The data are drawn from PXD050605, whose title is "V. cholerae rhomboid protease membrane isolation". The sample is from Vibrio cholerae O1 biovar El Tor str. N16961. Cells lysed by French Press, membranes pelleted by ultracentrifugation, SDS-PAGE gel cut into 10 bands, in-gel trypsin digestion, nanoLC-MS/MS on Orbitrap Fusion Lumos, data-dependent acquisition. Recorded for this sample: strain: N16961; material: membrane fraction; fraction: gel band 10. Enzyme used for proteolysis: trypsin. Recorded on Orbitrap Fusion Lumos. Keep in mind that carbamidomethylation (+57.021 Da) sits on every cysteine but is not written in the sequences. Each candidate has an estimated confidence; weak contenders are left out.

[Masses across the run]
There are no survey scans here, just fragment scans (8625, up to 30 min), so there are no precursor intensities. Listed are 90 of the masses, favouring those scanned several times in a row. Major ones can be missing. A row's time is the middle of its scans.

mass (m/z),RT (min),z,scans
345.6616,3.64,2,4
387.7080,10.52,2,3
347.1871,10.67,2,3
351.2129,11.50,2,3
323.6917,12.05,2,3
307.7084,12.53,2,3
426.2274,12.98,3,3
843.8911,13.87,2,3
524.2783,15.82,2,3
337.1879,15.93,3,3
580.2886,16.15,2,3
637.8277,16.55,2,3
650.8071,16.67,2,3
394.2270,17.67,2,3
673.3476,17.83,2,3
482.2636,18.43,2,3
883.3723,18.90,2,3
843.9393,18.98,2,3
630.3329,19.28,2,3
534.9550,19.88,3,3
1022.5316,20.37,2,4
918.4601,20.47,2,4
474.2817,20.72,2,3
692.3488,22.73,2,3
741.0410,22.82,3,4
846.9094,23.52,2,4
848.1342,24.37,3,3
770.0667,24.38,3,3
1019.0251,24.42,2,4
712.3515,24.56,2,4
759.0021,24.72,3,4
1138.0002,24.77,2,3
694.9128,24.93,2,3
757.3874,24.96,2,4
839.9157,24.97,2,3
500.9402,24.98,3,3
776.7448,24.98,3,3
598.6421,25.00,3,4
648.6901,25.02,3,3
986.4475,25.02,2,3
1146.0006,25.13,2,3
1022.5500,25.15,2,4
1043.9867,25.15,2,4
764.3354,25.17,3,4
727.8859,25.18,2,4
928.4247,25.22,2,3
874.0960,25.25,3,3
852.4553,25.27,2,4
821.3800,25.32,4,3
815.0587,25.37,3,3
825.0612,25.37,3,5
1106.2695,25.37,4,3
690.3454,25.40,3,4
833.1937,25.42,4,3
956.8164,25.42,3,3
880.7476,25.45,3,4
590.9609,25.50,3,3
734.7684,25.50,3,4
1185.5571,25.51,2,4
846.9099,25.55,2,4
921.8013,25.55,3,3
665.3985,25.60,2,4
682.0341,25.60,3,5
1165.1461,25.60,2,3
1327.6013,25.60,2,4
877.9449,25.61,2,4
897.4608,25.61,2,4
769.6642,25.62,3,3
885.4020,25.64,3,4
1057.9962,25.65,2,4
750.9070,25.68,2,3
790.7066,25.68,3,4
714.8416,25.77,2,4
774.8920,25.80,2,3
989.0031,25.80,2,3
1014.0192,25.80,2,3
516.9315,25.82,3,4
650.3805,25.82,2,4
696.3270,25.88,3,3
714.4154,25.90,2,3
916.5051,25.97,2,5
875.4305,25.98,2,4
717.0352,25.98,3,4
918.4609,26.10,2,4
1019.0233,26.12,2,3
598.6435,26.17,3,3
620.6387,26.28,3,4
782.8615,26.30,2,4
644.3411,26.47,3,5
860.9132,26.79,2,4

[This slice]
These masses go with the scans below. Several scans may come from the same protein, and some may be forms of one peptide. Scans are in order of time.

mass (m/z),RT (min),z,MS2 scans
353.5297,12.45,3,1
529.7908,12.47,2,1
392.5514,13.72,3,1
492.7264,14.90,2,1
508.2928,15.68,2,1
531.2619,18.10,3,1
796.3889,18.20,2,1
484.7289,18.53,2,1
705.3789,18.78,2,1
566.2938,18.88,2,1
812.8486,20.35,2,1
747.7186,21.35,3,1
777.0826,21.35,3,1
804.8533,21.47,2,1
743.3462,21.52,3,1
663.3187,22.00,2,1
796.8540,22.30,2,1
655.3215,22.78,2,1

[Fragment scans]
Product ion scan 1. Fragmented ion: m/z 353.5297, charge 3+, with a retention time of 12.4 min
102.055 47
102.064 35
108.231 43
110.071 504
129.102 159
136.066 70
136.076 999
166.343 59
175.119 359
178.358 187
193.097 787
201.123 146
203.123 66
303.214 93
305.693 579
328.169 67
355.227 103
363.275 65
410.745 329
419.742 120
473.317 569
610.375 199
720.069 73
Hits:
1) GYEVHGIKR, 0.99
From: GDP-mannose 4,6-dehydratase (gmd, Q06952)
Peak identities: 136.076 immonium Y | 193.097 a2 | 305.693 y5^2 | 473.317 y4 | 110.071 immonium H | 175.119 y1 | 410.745 y7-H2O^2 | 610.375 y5 | 419.742 y7^2 | 355.227 y6^2 | 303.214 y2 | 102.055 immonium E

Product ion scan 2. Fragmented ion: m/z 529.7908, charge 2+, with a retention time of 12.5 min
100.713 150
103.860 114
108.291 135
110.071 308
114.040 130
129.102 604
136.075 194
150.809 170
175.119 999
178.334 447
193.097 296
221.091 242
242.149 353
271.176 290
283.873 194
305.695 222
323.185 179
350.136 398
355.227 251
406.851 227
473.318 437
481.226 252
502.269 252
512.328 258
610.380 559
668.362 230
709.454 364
Same neutral mass as scan 1, in a different charge state and at about the same time. Shared peaks include that scan's y1, y4, y5, y5^2 and y6^2.
Hits:
1) GYEVHGIKR, 0.99
From: GDP-mannose 4,6-dehydratase (gmd, Q06952)
Peak identities: 175.119 y1 | 610.380 y5 | 473.318 y4 | 350.136 b3 | 709.454 y6 | 110.071 immonium H | 193.097 a2 | 355.227 y6^2 | 221.091 b2 | 305.695 y5^2 | 136.075 immonium Y

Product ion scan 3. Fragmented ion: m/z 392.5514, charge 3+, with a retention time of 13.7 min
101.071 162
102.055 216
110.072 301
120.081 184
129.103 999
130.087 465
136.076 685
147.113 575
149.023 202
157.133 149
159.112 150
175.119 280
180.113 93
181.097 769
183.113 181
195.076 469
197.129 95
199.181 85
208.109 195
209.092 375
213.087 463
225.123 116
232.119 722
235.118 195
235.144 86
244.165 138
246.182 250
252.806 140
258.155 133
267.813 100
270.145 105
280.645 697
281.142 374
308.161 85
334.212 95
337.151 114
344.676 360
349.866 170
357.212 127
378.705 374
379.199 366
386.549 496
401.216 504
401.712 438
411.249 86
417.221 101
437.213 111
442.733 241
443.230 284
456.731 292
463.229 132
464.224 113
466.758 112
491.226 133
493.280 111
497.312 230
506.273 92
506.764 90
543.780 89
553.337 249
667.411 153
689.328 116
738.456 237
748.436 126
Hits:
1) PVEHELPAGVK, 0.95
From: Large ribosomal subunit protein uL6 (rplF, Q9KNZ9)
Peak identities: 129.103 y1-H2O | 232.119 b4^2 | 147.113 y1 | 386.549 parent-H2O^3 | 130.087 y1-NH3 | 401.712 b7^2 | 110.072 immonium H | 456.731 b9-H2O^2 | 246.182 y2 | 102.055 immonium E | 463.229 b4 | 357.212 y7^2 | 197.129 b2 | 506.273 b10-H2O^2 | 308.161 b3-H2O

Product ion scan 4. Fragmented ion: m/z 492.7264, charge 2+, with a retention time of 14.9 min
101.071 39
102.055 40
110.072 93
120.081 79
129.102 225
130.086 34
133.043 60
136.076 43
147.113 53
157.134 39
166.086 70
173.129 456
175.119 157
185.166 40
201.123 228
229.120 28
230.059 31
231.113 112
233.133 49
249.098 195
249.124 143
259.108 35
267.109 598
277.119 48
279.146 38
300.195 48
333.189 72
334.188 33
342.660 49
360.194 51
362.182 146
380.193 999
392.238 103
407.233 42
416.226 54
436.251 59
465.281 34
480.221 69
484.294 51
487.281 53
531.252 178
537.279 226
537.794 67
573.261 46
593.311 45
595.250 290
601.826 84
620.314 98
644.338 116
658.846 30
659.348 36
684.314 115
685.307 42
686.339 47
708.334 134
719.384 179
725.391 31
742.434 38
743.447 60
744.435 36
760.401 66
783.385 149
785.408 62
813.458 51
Hits:
1) EFIDM[+15.9949]SAR, 0.99
From: GDP-mannose 4,6-dehydratase (gmd, Q06952)
Peak identities: 595.250 y5 | 531.252 y5-CH4SO | 175.119 y1 | 249.124 a2 | 708.334 y6 | 644.338 y6-CH4SO | 120.081 immonium F | 333.189 y3 | 480.221 y4 | 416.226 y4-CH4SO | 277.119 b2 | 102.055 a1 | 259.108 b2-H2O

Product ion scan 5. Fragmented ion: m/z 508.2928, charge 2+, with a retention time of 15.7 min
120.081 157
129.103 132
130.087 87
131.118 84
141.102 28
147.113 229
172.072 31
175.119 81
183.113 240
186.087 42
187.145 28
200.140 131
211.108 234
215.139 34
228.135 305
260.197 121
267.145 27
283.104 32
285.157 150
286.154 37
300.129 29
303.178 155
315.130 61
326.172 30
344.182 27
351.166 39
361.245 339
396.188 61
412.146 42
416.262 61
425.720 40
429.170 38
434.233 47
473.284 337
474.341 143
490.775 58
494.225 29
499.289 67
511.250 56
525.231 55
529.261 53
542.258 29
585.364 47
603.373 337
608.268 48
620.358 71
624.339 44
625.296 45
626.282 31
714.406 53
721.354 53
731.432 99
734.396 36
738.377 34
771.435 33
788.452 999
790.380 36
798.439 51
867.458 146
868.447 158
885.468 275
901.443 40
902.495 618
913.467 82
Hits:
1) LNGQEITIK, 0.99
From: Large ribosomal subunit protein uL6 (rplF, Q9KNZ9)
Peak identities: 788.452 y7 | 902.495 y8 | 361.245 y3 | 603.373 y5 | 228.135 b2 | 885.468 y8-NH3 | 211.108 b2-NH3 | 147.113 y1 | 285.157 b3 | 129.103 y1-H2O | 200.140 a2 | 260.197 y2 | 731.432 y6 | 130.087 y1-NH3 | 499.289 parent-H2O^2 | 315.130 internal GQE | 396.188 b4-NH3 | 525.231 b5-NH3 | 714.406 y6-NH3 | 585.364 y5-H2O | 186.087 internal GQ | 429.170 internal NGQE | 215.139 internal IT | 738.377 b7-H2O | 172.072 internal NG | 326.172 internal EIT-H2O | 542.258 b5 | 300.129 internal NGQ | 187.145 internal IT-CO | 344.182 internal EIT | 267.145 b3-H2O
Probably co-isolated: ATKVDSANNFGIGAR/3 at m/z 507.60, with 175.119 y1 | 303.178 y3 | 416.262 y4 | 473.284 y5 | 734.396 y7 | 901.443 b9

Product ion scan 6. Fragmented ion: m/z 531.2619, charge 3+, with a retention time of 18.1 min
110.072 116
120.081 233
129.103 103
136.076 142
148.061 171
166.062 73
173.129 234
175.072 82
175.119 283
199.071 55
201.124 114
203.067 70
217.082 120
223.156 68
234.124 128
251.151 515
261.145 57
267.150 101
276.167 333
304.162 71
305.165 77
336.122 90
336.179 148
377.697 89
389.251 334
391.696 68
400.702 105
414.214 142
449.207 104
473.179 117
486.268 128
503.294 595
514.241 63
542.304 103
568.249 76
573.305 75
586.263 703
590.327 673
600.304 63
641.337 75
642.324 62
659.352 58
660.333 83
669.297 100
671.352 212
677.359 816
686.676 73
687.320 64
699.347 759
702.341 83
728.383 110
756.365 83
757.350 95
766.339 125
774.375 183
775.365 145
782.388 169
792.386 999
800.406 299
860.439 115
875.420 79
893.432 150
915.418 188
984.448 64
Hits:
1) LHYGDLTDSSNLTR, 0.99
From: GDP-mannose 4,6-dehydratase (gmd, Q06952)
Peak identities: 792.386 y7 | 677.359 y6 | 699.347 b6 | 586.263 b5 | 590.327 y5 | 503.294 y4 | 251.151 b2 | 389.251 y3 | 276.167 y2 | 175.119 y1 | 671.352 a6 | 915.418 b8 | 774.375 y7-H2O | 782.388 b7-H2O | 893.432 y8 | 775.365 y7-NH3 | 136.076 immonium Y | 414.214 b3 | 486.268 y4-NH3 | 217.082 internal TD | 473.179 internal HYGD | 110.072 immonium H | 400.702 b7^2 | 449.207 b8-H2O^2 | 336.122 internal YGD | 660.333 y6-NH3 | 175.072 internal SS | 875.420 y8-H2O | 568.249 b5-H2O | 573.305 y5-NH3 | 203.067 internal DS | 223.156 a2 | 391.696 b7-H2O^2 | 984.448 b9-H2O | 659.352 y6-H2O | 199.071 internal TD-H2O

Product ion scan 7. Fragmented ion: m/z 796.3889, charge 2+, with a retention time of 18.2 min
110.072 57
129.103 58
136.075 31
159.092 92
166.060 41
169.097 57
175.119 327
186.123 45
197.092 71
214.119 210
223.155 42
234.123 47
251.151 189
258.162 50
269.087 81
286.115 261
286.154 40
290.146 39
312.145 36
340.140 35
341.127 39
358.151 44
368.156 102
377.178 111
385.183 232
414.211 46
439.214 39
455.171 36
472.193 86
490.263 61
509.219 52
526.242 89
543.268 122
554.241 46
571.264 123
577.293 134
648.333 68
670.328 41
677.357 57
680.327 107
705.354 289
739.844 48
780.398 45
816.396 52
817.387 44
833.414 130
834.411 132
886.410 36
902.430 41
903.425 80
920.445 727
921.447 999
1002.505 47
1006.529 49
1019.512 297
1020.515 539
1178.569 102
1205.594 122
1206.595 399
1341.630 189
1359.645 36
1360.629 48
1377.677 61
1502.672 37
The same neutral mass as scan 6, in a different charge state and at about the same time. Recurring here: scan 6's b2, b3, y1 and y6.
Hits:
1) LHYGDLTDSSNLTR, 0.90
From: GDP-mannose 4,6-dehydratase (gmd, Q06952)
Peak identities: 175.119 y1 | 1341.630 y12 | 251.151 b2 | 1178.569 y11 | 677.357 y6 | 110.072 immonium H | 1006.529 y9 | 739.844 y13^2 | 414.211 b3 | 223.155 a2 | 136.075 immonium Y

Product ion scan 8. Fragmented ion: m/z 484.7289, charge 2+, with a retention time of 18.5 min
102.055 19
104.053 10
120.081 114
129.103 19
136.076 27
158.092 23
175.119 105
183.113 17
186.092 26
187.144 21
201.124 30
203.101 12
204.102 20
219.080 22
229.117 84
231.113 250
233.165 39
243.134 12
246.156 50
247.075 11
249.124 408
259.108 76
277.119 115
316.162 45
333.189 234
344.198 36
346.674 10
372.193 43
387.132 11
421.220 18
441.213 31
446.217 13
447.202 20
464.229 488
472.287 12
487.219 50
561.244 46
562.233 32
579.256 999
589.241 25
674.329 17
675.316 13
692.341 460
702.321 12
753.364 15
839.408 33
Compared with scan 4, this peptide measures about 16.00 Da lighter. Recurring here: scan 4's b2, y1 and y3. Shifted by that mass: scan 4's y4 to 464.229, y5 to 579.256, y6 to 692.341.
Hits:
1) EFIDMSAR, 0.99
From: GDP-mannose 4,6-dehydratase (gmd, Q06952)
Peak identities: 579.256 y5 | 464.229 y4 | 692.341 y6 | 249.124 a2 | 333.189 y3 | 277.119 b2 | 120.081 immonium F | 175.119 y1 | 229.117 internal ID | 259.108 b2-H2O | 487.219 b4-H2O | 246.156 y2 | 561.244 y5-H2O | 316.162 y3-NH3 | 372.193 b3-H2O | 839.408 y7 | 562.233 y5-NH3 | 201.124 internal ID-CO | 158.092 y1-NH3 | 219.080 internal MS | 447.202 y4-NH3 | 102.055 a1 | 674.329 y6-H2O | 675.316 y6-NH3 | 446.217 y4-H2O | 247.075 internal DM | 346.674 y6^2 | 104.053 immonium M

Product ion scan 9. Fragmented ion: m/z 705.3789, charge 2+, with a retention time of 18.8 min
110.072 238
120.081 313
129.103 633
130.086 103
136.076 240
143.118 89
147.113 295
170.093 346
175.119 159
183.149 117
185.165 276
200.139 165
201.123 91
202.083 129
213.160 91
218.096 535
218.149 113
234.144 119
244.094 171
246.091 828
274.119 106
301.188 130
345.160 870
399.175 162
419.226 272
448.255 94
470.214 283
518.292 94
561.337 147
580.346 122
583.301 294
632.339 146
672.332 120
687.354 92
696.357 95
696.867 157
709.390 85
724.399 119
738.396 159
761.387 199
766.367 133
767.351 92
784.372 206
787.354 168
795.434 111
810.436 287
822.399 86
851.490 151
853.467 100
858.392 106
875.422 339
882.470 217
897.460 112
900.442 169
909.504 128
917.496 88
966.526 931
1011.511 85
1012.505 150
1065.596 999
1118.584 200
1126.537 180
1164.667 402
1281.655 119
Hits:
1) NMVVGVTEGFTKK, 0.99
From: Large ribosomal subunit protein uL6 (rplF, Q9KNZ9)
Peak identities: 1065.596 y10 | 966.526 y9 | 345.160 b3 | 246.091 b2 | 129.103 y1-H2O | 218.096 a2 | 1164.667 y11 | 120.081 immonium F | 147.113 y1 | 810.436 y7 | 696.867 parent-NH3^2 | 909.504 y8 | 580.346 y5 | 130.086 y1-NH3 | 201.123 internal VT | 709.390 y6
Probably co-isolated: FNHAISNLDNINENVNASK/3 at m/z 705.35, with 234.144 y2 | 399.175 b3 | 419.226 y4 | 470.214 b4 | 518.292 y5 | 583.301 b5 | 632.339 y6 | 784.372 b7 | 875.422 y8 | 897.460 b8

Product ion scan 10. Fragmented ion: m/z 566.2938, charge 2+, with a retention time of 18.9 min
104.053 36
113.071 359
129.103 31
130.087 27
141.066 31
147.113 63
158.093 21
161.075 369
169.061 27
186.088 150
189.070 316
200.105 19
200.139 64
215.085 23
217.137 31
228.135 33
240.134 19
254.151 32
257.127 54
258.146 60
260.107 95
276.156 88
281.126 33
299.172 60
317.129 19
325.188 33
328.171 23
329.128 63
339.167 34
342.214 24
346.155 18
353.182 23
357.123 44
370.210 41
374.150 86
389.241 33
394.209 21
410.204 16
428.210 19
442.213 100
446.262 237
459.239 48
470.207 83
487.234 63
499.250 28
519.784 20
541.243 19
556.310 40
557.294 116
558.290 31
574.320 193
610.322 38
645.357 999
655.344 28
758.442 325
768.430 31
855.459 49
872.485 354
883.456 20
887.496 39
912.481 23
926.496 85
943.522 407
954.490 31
Hits:
1) GMANIAQGLEK, 0.99
From: GDP-mannose 4,6-dehydratase (gmd, Q06952)
Peak identities: 645.357 y6 | 943.522 y9 | 161.075 a2 | 872.485 y8 | 758.442 y7 | 189.070 b2 | 446.262 y4 | 574.320 y5 | 186.088 internal AN | 557.294 parent-H2O^2 | 260.107 b3 | 276.156 y2 | 374.150 b4 | 926.496 y9-NH3 | 470.207 b5-NH3 | 200.139 internal NI-CO | 487.234 b5 | 147.113 y1 | 258.146 y2-H2O | 299.172 internal ANI | 257.127 internal AQG | 855.459 y8-NH3 | 459.239 a5 | 357.123 b4-NH3 | 370.210 internal ANIA | 556.310 y5-H2O | 104.053 immonium M | 389.241 y3 | 228.135 internal NI | 129.103 y1-H2O | 130.087 y1-NH3 | 158.093 internal AN-CO | 317.129 internal MAN | 200.105 internal AQ | 541.243 b6-NH3 | 346.155 a4

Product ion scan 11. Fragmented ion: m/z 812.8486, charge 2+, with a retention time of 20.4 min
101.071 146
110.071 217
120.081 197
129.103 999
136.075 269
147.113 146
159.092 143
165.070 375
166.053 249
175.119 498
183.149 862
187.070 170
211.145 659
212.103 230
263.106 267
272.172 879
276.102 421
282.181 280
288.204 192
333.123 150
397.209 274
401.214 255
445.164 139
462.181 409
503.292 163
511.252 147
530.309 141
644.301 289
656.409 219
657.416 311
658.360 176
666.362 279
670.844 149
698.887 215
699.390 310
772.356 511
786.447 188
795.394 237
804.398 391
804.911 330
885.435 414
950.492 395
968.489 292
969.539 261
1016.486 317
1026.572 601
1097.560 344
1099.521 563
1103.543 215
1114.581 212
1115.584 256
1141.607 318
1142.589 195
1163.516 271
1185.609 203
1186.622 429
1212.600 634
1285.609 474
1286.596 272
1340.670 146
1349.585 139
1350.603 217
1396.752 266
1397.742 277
Hits:
1) M[+15.9949]QWM[+15.9949]MLQQDEPR, 0.95
2) M[+15.9949]QWMM[+15.9949]LQQDEPR, 0.05
From: GDP-mannose 4,6-dehydratase (gmd, Q06952)
Peak identities (best match): 272.172 y2 | 1099.521 y9-CH4SO | 772.356 y6 | 175.119 y1 | 276.102 b2 | 885.435 y7 | 462.181 b3 | 1016.486 y8 | 644.301 y5 | 1163.516 y9 | 401.214 y3 | 212.103 b2-CH4SO | 101.071 immonium Q | 159.092 immonium W | 1349.585 y10

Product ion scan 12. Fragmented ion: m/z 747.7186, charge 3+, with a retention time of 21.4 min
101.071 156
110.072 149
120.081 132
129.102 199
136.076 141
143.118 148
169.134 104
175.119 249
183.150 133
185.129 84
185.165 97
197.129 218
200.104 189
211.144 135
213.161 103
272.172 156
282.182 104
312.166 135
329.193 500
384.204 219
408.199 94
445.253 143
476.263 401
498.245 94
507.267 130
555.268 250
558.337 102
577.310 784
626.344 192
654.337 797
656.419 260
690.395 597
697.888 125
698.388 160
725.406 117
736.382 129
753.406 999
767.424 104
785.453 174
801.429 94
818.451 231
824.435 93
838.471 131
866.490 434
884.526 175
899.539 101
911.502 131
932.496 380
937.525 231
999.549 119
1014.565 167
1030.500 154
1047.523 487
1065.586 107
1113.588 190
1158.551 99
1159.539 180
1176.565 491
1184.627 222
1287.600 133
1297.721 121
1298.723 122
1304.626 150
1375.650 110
Hits:
1) VFHNGVVIAQEDNQLTFGPR, 0.99
From: Large ribosomal subunit protein uL6 (rplF, Q9KNZ9)
Peak identities: 753.406 b7 | 654.337 b6 | 577.310 y5 | 690.395 y6 | 329.193 y3 | 1176.565 y10 | 1047.523 y9 | 866.490 b8 | 476.263 y4 | 932.496 y8 | 555.268 b5 | 175.119 y1 | 818.451 y7 | 937.525 b9 | 384.204 b3 | 626.344 a6 | 200.104 internal AQ | 1159.539 y10-NH3 | 101.071 immonium Q | 272.172 y2 | 1030.500 y9-NH3 | 1304.626 y11 | 110.072 immonium H | 312.166 y3-NH3 | 1287.600 y11-NH3 | 120.081 immonium F | 736.382 b7-NH3 | 725.406 a7 | 1375.650 y12 | 1065.586 b10 | 213.161 internal VI | 1158.551 y10-H2O | 185.165 internal VI-CO | 408.199 internal HNGV | 498.245 b4 | 801.429 y7-NH3 | 185.129 internal IA

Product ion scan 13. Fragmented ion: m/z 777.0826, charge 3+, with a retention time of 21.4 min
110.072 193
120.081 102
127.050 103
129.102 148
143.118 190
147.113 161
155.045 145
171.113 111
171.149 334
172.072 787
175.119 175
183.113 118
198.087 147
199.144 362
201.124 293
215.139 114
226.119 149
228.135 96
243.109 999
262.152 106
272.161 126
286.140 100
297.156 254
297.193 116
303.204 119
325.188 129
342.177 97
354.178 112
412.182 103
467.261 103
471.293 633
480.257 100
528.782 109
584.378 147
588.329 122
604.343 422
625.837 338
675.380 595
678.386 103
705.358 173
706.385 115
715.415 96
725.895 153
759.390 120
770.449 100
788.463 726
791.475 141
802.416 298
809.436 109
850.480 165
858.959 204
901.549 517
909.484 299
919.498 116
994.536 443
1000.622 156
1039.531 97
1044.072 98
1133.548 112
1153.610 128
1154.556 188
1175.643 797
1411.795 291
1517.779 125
Hits:
1) GNAVGLTLGFSHPVEHELPAGVK, 0.99
From: Large ribosomal subunit protein uL6 (rplF, Q9KNZ9)
Peak identities: 243.109 b3 | 1175.643 y11 | 172.072 b2 | 471.293 y5 | 994.536 y19^2 | 909.484 y17^2 | 802.416 y15^2 | 858.959 y16^2 | 110.072 immonium H | 143.118 internal AV-CO | 705.358 internal PVEHEL | 850.480 y8 | 147.113 y1 | 226.119 internal PAG | 129.102 y1-H2O | 584.378 y6 | 155.045 b2-NH3 | 325.188 internal PAGV | 272.161 internal GLT | 588.329 y11^2 | 303.204 y3 | 215.139 internal LT | 171.113 internal AV | 120.081 immonium F | 1044.072 y20^2 | 342.177 b4 | 228.135 internal AVG

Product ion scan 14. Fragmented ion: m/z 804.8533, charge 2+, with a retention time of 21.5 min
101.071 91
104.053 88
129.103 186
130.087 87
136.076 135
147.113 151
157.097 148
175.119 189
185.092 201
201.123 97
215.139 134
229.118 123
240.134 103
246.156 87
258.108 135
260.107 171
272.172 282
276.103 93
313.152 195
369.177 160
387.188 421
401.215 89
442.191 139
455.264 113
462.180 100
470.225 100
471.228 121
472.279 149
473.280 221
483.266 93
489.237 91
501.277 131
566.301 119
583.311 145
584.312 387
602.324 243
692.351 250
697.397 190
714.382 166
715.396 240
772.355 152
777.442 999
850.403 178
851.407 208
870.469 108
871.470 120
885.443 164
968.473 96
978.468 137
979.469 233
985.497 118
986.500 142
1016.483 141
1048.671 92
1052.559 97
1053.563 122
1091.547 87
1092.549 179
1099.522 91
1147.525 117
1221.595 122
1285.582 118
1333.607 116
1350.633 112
Relative to scan 11, this peptide measures about 15.99 Da lighter. Shared peaks include that scan's b2, b3, y1, y2, y3, y6, y7 and y8. Shifted by that mass: scan 11's y9 to 1147.525, y10 to 1333.607.
Hits:
1) M[+15.9949]QWMMLQQDEPR, 0.90
From: GDP-mannose 4,6-dehydratase (gmd, Q06952)
Peak identities: 272.172 y2 | 175.119 y1 | 885.443 y7 | 772.355 y6 | 1016.483 y8 | 1147.525 y9 | 1333.607 y10 | 462.180 b3 | 276.103 b2 | 101.071 immonium Q | 401.215 y3 | 104.053 immonium M

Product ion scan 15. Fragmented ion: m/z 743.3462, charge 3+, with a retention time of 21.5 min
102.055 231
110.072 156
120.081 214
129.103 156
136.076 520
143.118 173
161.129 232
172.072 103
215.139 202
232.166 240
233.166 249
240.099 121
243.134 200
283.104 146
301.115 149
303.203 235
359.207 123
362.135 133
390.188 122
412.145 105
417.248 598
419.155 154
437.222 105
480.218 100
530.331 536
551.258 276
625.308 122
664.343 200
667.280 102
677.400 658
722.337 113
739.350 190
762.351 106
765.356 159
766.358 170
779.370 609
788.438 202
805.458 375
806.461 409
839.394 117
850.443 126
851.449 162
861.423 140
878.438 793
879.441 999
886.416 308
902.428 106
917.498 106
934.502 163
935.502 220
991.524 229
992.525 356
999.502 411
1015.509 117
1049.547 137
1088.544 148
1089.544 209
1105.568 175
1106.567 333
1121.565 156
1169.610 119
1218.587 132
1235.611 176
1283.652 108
Hits:
1) ESYGIYACNGILFNHESPR selected as M+1, 0.99
From: GDP-mannose 4,6-dehydratase (gmd, Q06952)
Peak identities: 136.076 immonium Y | 999.502 y8 | 886.416 y7 | 102.055 a1 | 120.081 immonium F | 739.350 y6 | 110.072 immonium H | 419.155 b4-H2O | 362.135 b3-H2O | 359.207 y3 | 625.308 y5 | 1169.610 y10 | 839.394 y14^2 | 722.337 y12^2 | 1283.652 y11

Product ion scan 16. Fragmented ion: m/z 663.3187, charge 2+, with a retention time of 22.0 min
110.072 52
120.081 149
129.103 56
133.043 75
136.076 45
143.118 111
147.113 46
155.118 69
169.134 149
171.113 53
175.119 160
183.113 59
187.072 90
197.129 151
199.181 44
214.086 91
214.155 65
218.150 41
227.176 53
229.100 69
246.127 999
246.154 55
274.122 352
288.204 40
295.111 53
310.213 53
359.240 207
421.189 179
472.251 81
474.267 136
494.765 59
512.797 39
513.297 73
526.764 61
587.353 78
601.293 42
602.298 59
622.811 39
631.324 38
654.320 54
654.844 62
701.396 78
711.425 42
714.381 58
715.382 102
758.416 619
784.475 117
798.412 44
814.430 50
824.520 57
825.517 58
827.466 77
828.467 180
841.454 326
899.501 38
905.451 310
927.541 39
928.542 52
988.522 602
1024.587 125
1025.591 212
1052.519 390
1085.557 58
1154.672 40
Hits:
1) CLFM[+15.9949]GNLDALR, 0.99
From: GDP-mannose 4,6-dehydratase (gmd, Q06952)
Peak identities: 246.127 a2 | 758.416 y7 | 988.522 y9-CH4SO | 1052.519 y9 | 274.122 b2 | 841.454 y8-CH4SO | 905.451 y8 | 359.240 y3 | 421.189 b3 | 175.119 y1 | 120.081 immonium F | 474.267 y4 | 587.353 y5 | 701.396 y6 | 133.043 a1 | 526.764 y9^2 | 494.765 y9-CH4SO^2 | 654.320 parent-H2O^2 | 295.111 internal FM[+15.9949] | 288.204 y2 | 631.324 parent-CH4SO^2
Probably co-isolated: EGIPVLLEPEAR/2 at m/z 661.87, with 187.072 b2 | 246.154 y2 | 472.251 y4 | 601.293 y5 | 714.381 y6 | 827.466 y7

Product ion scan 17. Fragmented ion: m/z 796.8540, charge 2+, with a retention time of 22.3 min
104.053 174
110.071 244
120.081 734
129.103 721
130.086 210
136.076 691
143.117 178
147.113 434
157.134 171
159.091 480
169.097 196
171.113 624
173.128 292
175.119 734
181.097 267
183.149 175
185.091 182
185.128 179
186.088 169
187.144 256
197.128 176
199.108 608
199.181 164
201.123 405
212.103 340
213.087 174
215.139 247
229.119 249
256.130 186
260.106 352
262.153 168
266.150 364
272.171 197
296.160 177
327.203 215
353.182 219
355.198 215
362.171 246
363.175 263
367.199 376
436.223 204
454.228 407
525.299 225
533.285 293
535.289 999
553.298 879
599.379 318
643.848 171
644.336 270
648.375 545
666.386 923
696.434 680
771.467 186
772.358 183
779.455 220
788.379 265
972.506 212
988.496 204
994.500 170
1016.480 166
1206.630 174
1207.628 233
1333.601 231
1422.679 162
Against scan 14, this peptide measures about 16.00 Da lighter. The peaks in common include scan 14's y1, y2, y6, y8 and y10. Shifted by that mass: that scan's b2 to 260.106.
Hits:
1) MQWMMLQQDEPR, 0.90
From: GDP-mannose 4,6-dehydratase (gmd, Q06952)
Peak identities: 175.119 y1 | 159.091 immonium W | 260.106 b2 | 1333.601 y10 | 272.171 y2 | 772.358 y6 | 104.053 immonium M | 1016.480 y8

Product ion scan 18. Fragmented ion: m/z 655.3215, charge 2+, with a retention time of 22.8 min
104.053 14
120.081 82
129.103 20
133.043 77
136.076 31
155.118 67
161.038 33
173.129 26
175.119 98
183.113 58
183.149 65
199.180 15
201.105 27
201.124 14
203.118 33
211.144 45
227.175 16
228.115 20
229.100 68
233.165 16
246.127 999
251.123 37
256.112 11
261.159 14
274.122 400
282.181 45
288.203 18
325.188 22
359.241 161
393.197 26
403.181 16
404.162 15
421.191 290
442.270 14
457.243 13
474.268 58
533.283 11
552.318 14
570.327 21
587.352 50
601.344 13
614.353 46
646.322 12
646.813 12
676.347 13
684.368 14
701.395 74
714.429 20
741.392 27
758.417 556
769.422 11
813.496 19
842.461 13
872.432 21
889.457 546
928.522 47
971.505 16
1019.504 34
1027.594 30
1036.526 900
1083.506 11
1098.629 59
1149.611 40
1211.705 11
Compared with scan 16, this peptide measures about 15.99 Da lighter. Recurring here: scan 16's b3, y1, y2, y3, y4, y5, y6 and y7. Moved by the same mass: that scan's y8 to 889.457, y9 to 1036.526.
Hits:
1) CLFMGNLDALR, 0.99
From: GDP-mannose 4,6-dehydratase (gmd, Q06952)
Peak identities: 246.127 a2 | 1036.526 y9 | 758.417 y7 | 889.457 y8 | 274.122 b2 | 421.191 b3 | 359.241 y3 | 175.119 y1 | 120.081 immonium F | 133.043 a1 | 701.395 y6 | 474.268 y4 | 587.352 y5 | 1149.611 y10 | 1019.504 y9-NH3 | 741.392 y7-NH3 | 393.197 a3 | 872.432 y8-NH3 | 570.327 y5-NH3 | 288.203 y2 | 233.165 internal LF-CO | 403.181 b3-H2O | 261.159 internal LF | 684.368 y6-NH3 | 104.053 immonium M | 457.243 y4-NH3 | 646.813 parent-NH3^2 | 646.322 parent-H2O^2 | 256.112 b2-H2O

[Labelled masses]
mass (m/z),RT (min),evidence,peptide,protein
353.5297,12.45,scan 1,GYEVHGIKR,gmd
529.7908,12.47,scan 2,GYEVHGIKR,gmd
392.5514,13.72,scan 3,PVEHELPAGVK,rplF
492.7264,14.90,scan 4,EFIDM[+15.9949]SAR,gmd
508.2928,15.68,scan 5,LNGQEITIK,rplF
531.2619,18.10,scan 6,LHYGDLTDSSNLTR,gmd
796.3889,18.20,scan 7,LHYGDLTDSSNLTR,gmd
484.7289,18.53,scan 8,EFIDMSAR,gmd
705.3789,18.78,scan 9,NMVVGVTEGFTKK,rplF
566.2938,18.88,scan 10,GMANIAQGLEK,gmd
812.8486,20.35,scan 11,M[+15.9949]QWM[+15.9949]MLQQDEPR (site uncertain),gmd
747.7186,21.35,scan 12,VFHNGVVIAQEDNQLTFGPR,rplF
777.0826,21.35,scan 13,GNAVGLTLGFSHPVEHELPAGVK,rplF
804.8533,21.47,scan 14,M[+15.9949]QWMMLQQDEPR,gmd
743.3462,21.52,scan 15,ESYGIYACNGILFNHESPR selected as M+1,gmd
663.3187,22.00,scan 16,CLFM[+15.9949]GNLDALR,gmd
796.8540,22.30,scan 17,MQWMMLQQDEPR,gmd
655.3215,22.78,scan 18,CLFMGNLDALR,gmd

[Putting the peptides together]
- Scans 1, 2, 4, 6, 7, 8, 10, 11, 14, 15, 16, 17 and 18: 7 peptides of GDP-mannose 4,6-dehydratase (gmd, Q06952). These scans cover residues 27-35, 61-74, 174-192, 205-226, 237-248 and 262-269 of its 373 residues.
- Scans 3, 5, 9, 12 and 13: 5 peptides of Large ribosomal subunit protein uL6 (rplF, Q9KNZ9). These scans cover residues 19-27, 36-55, 74-86 and 100-122 of its 177 residues.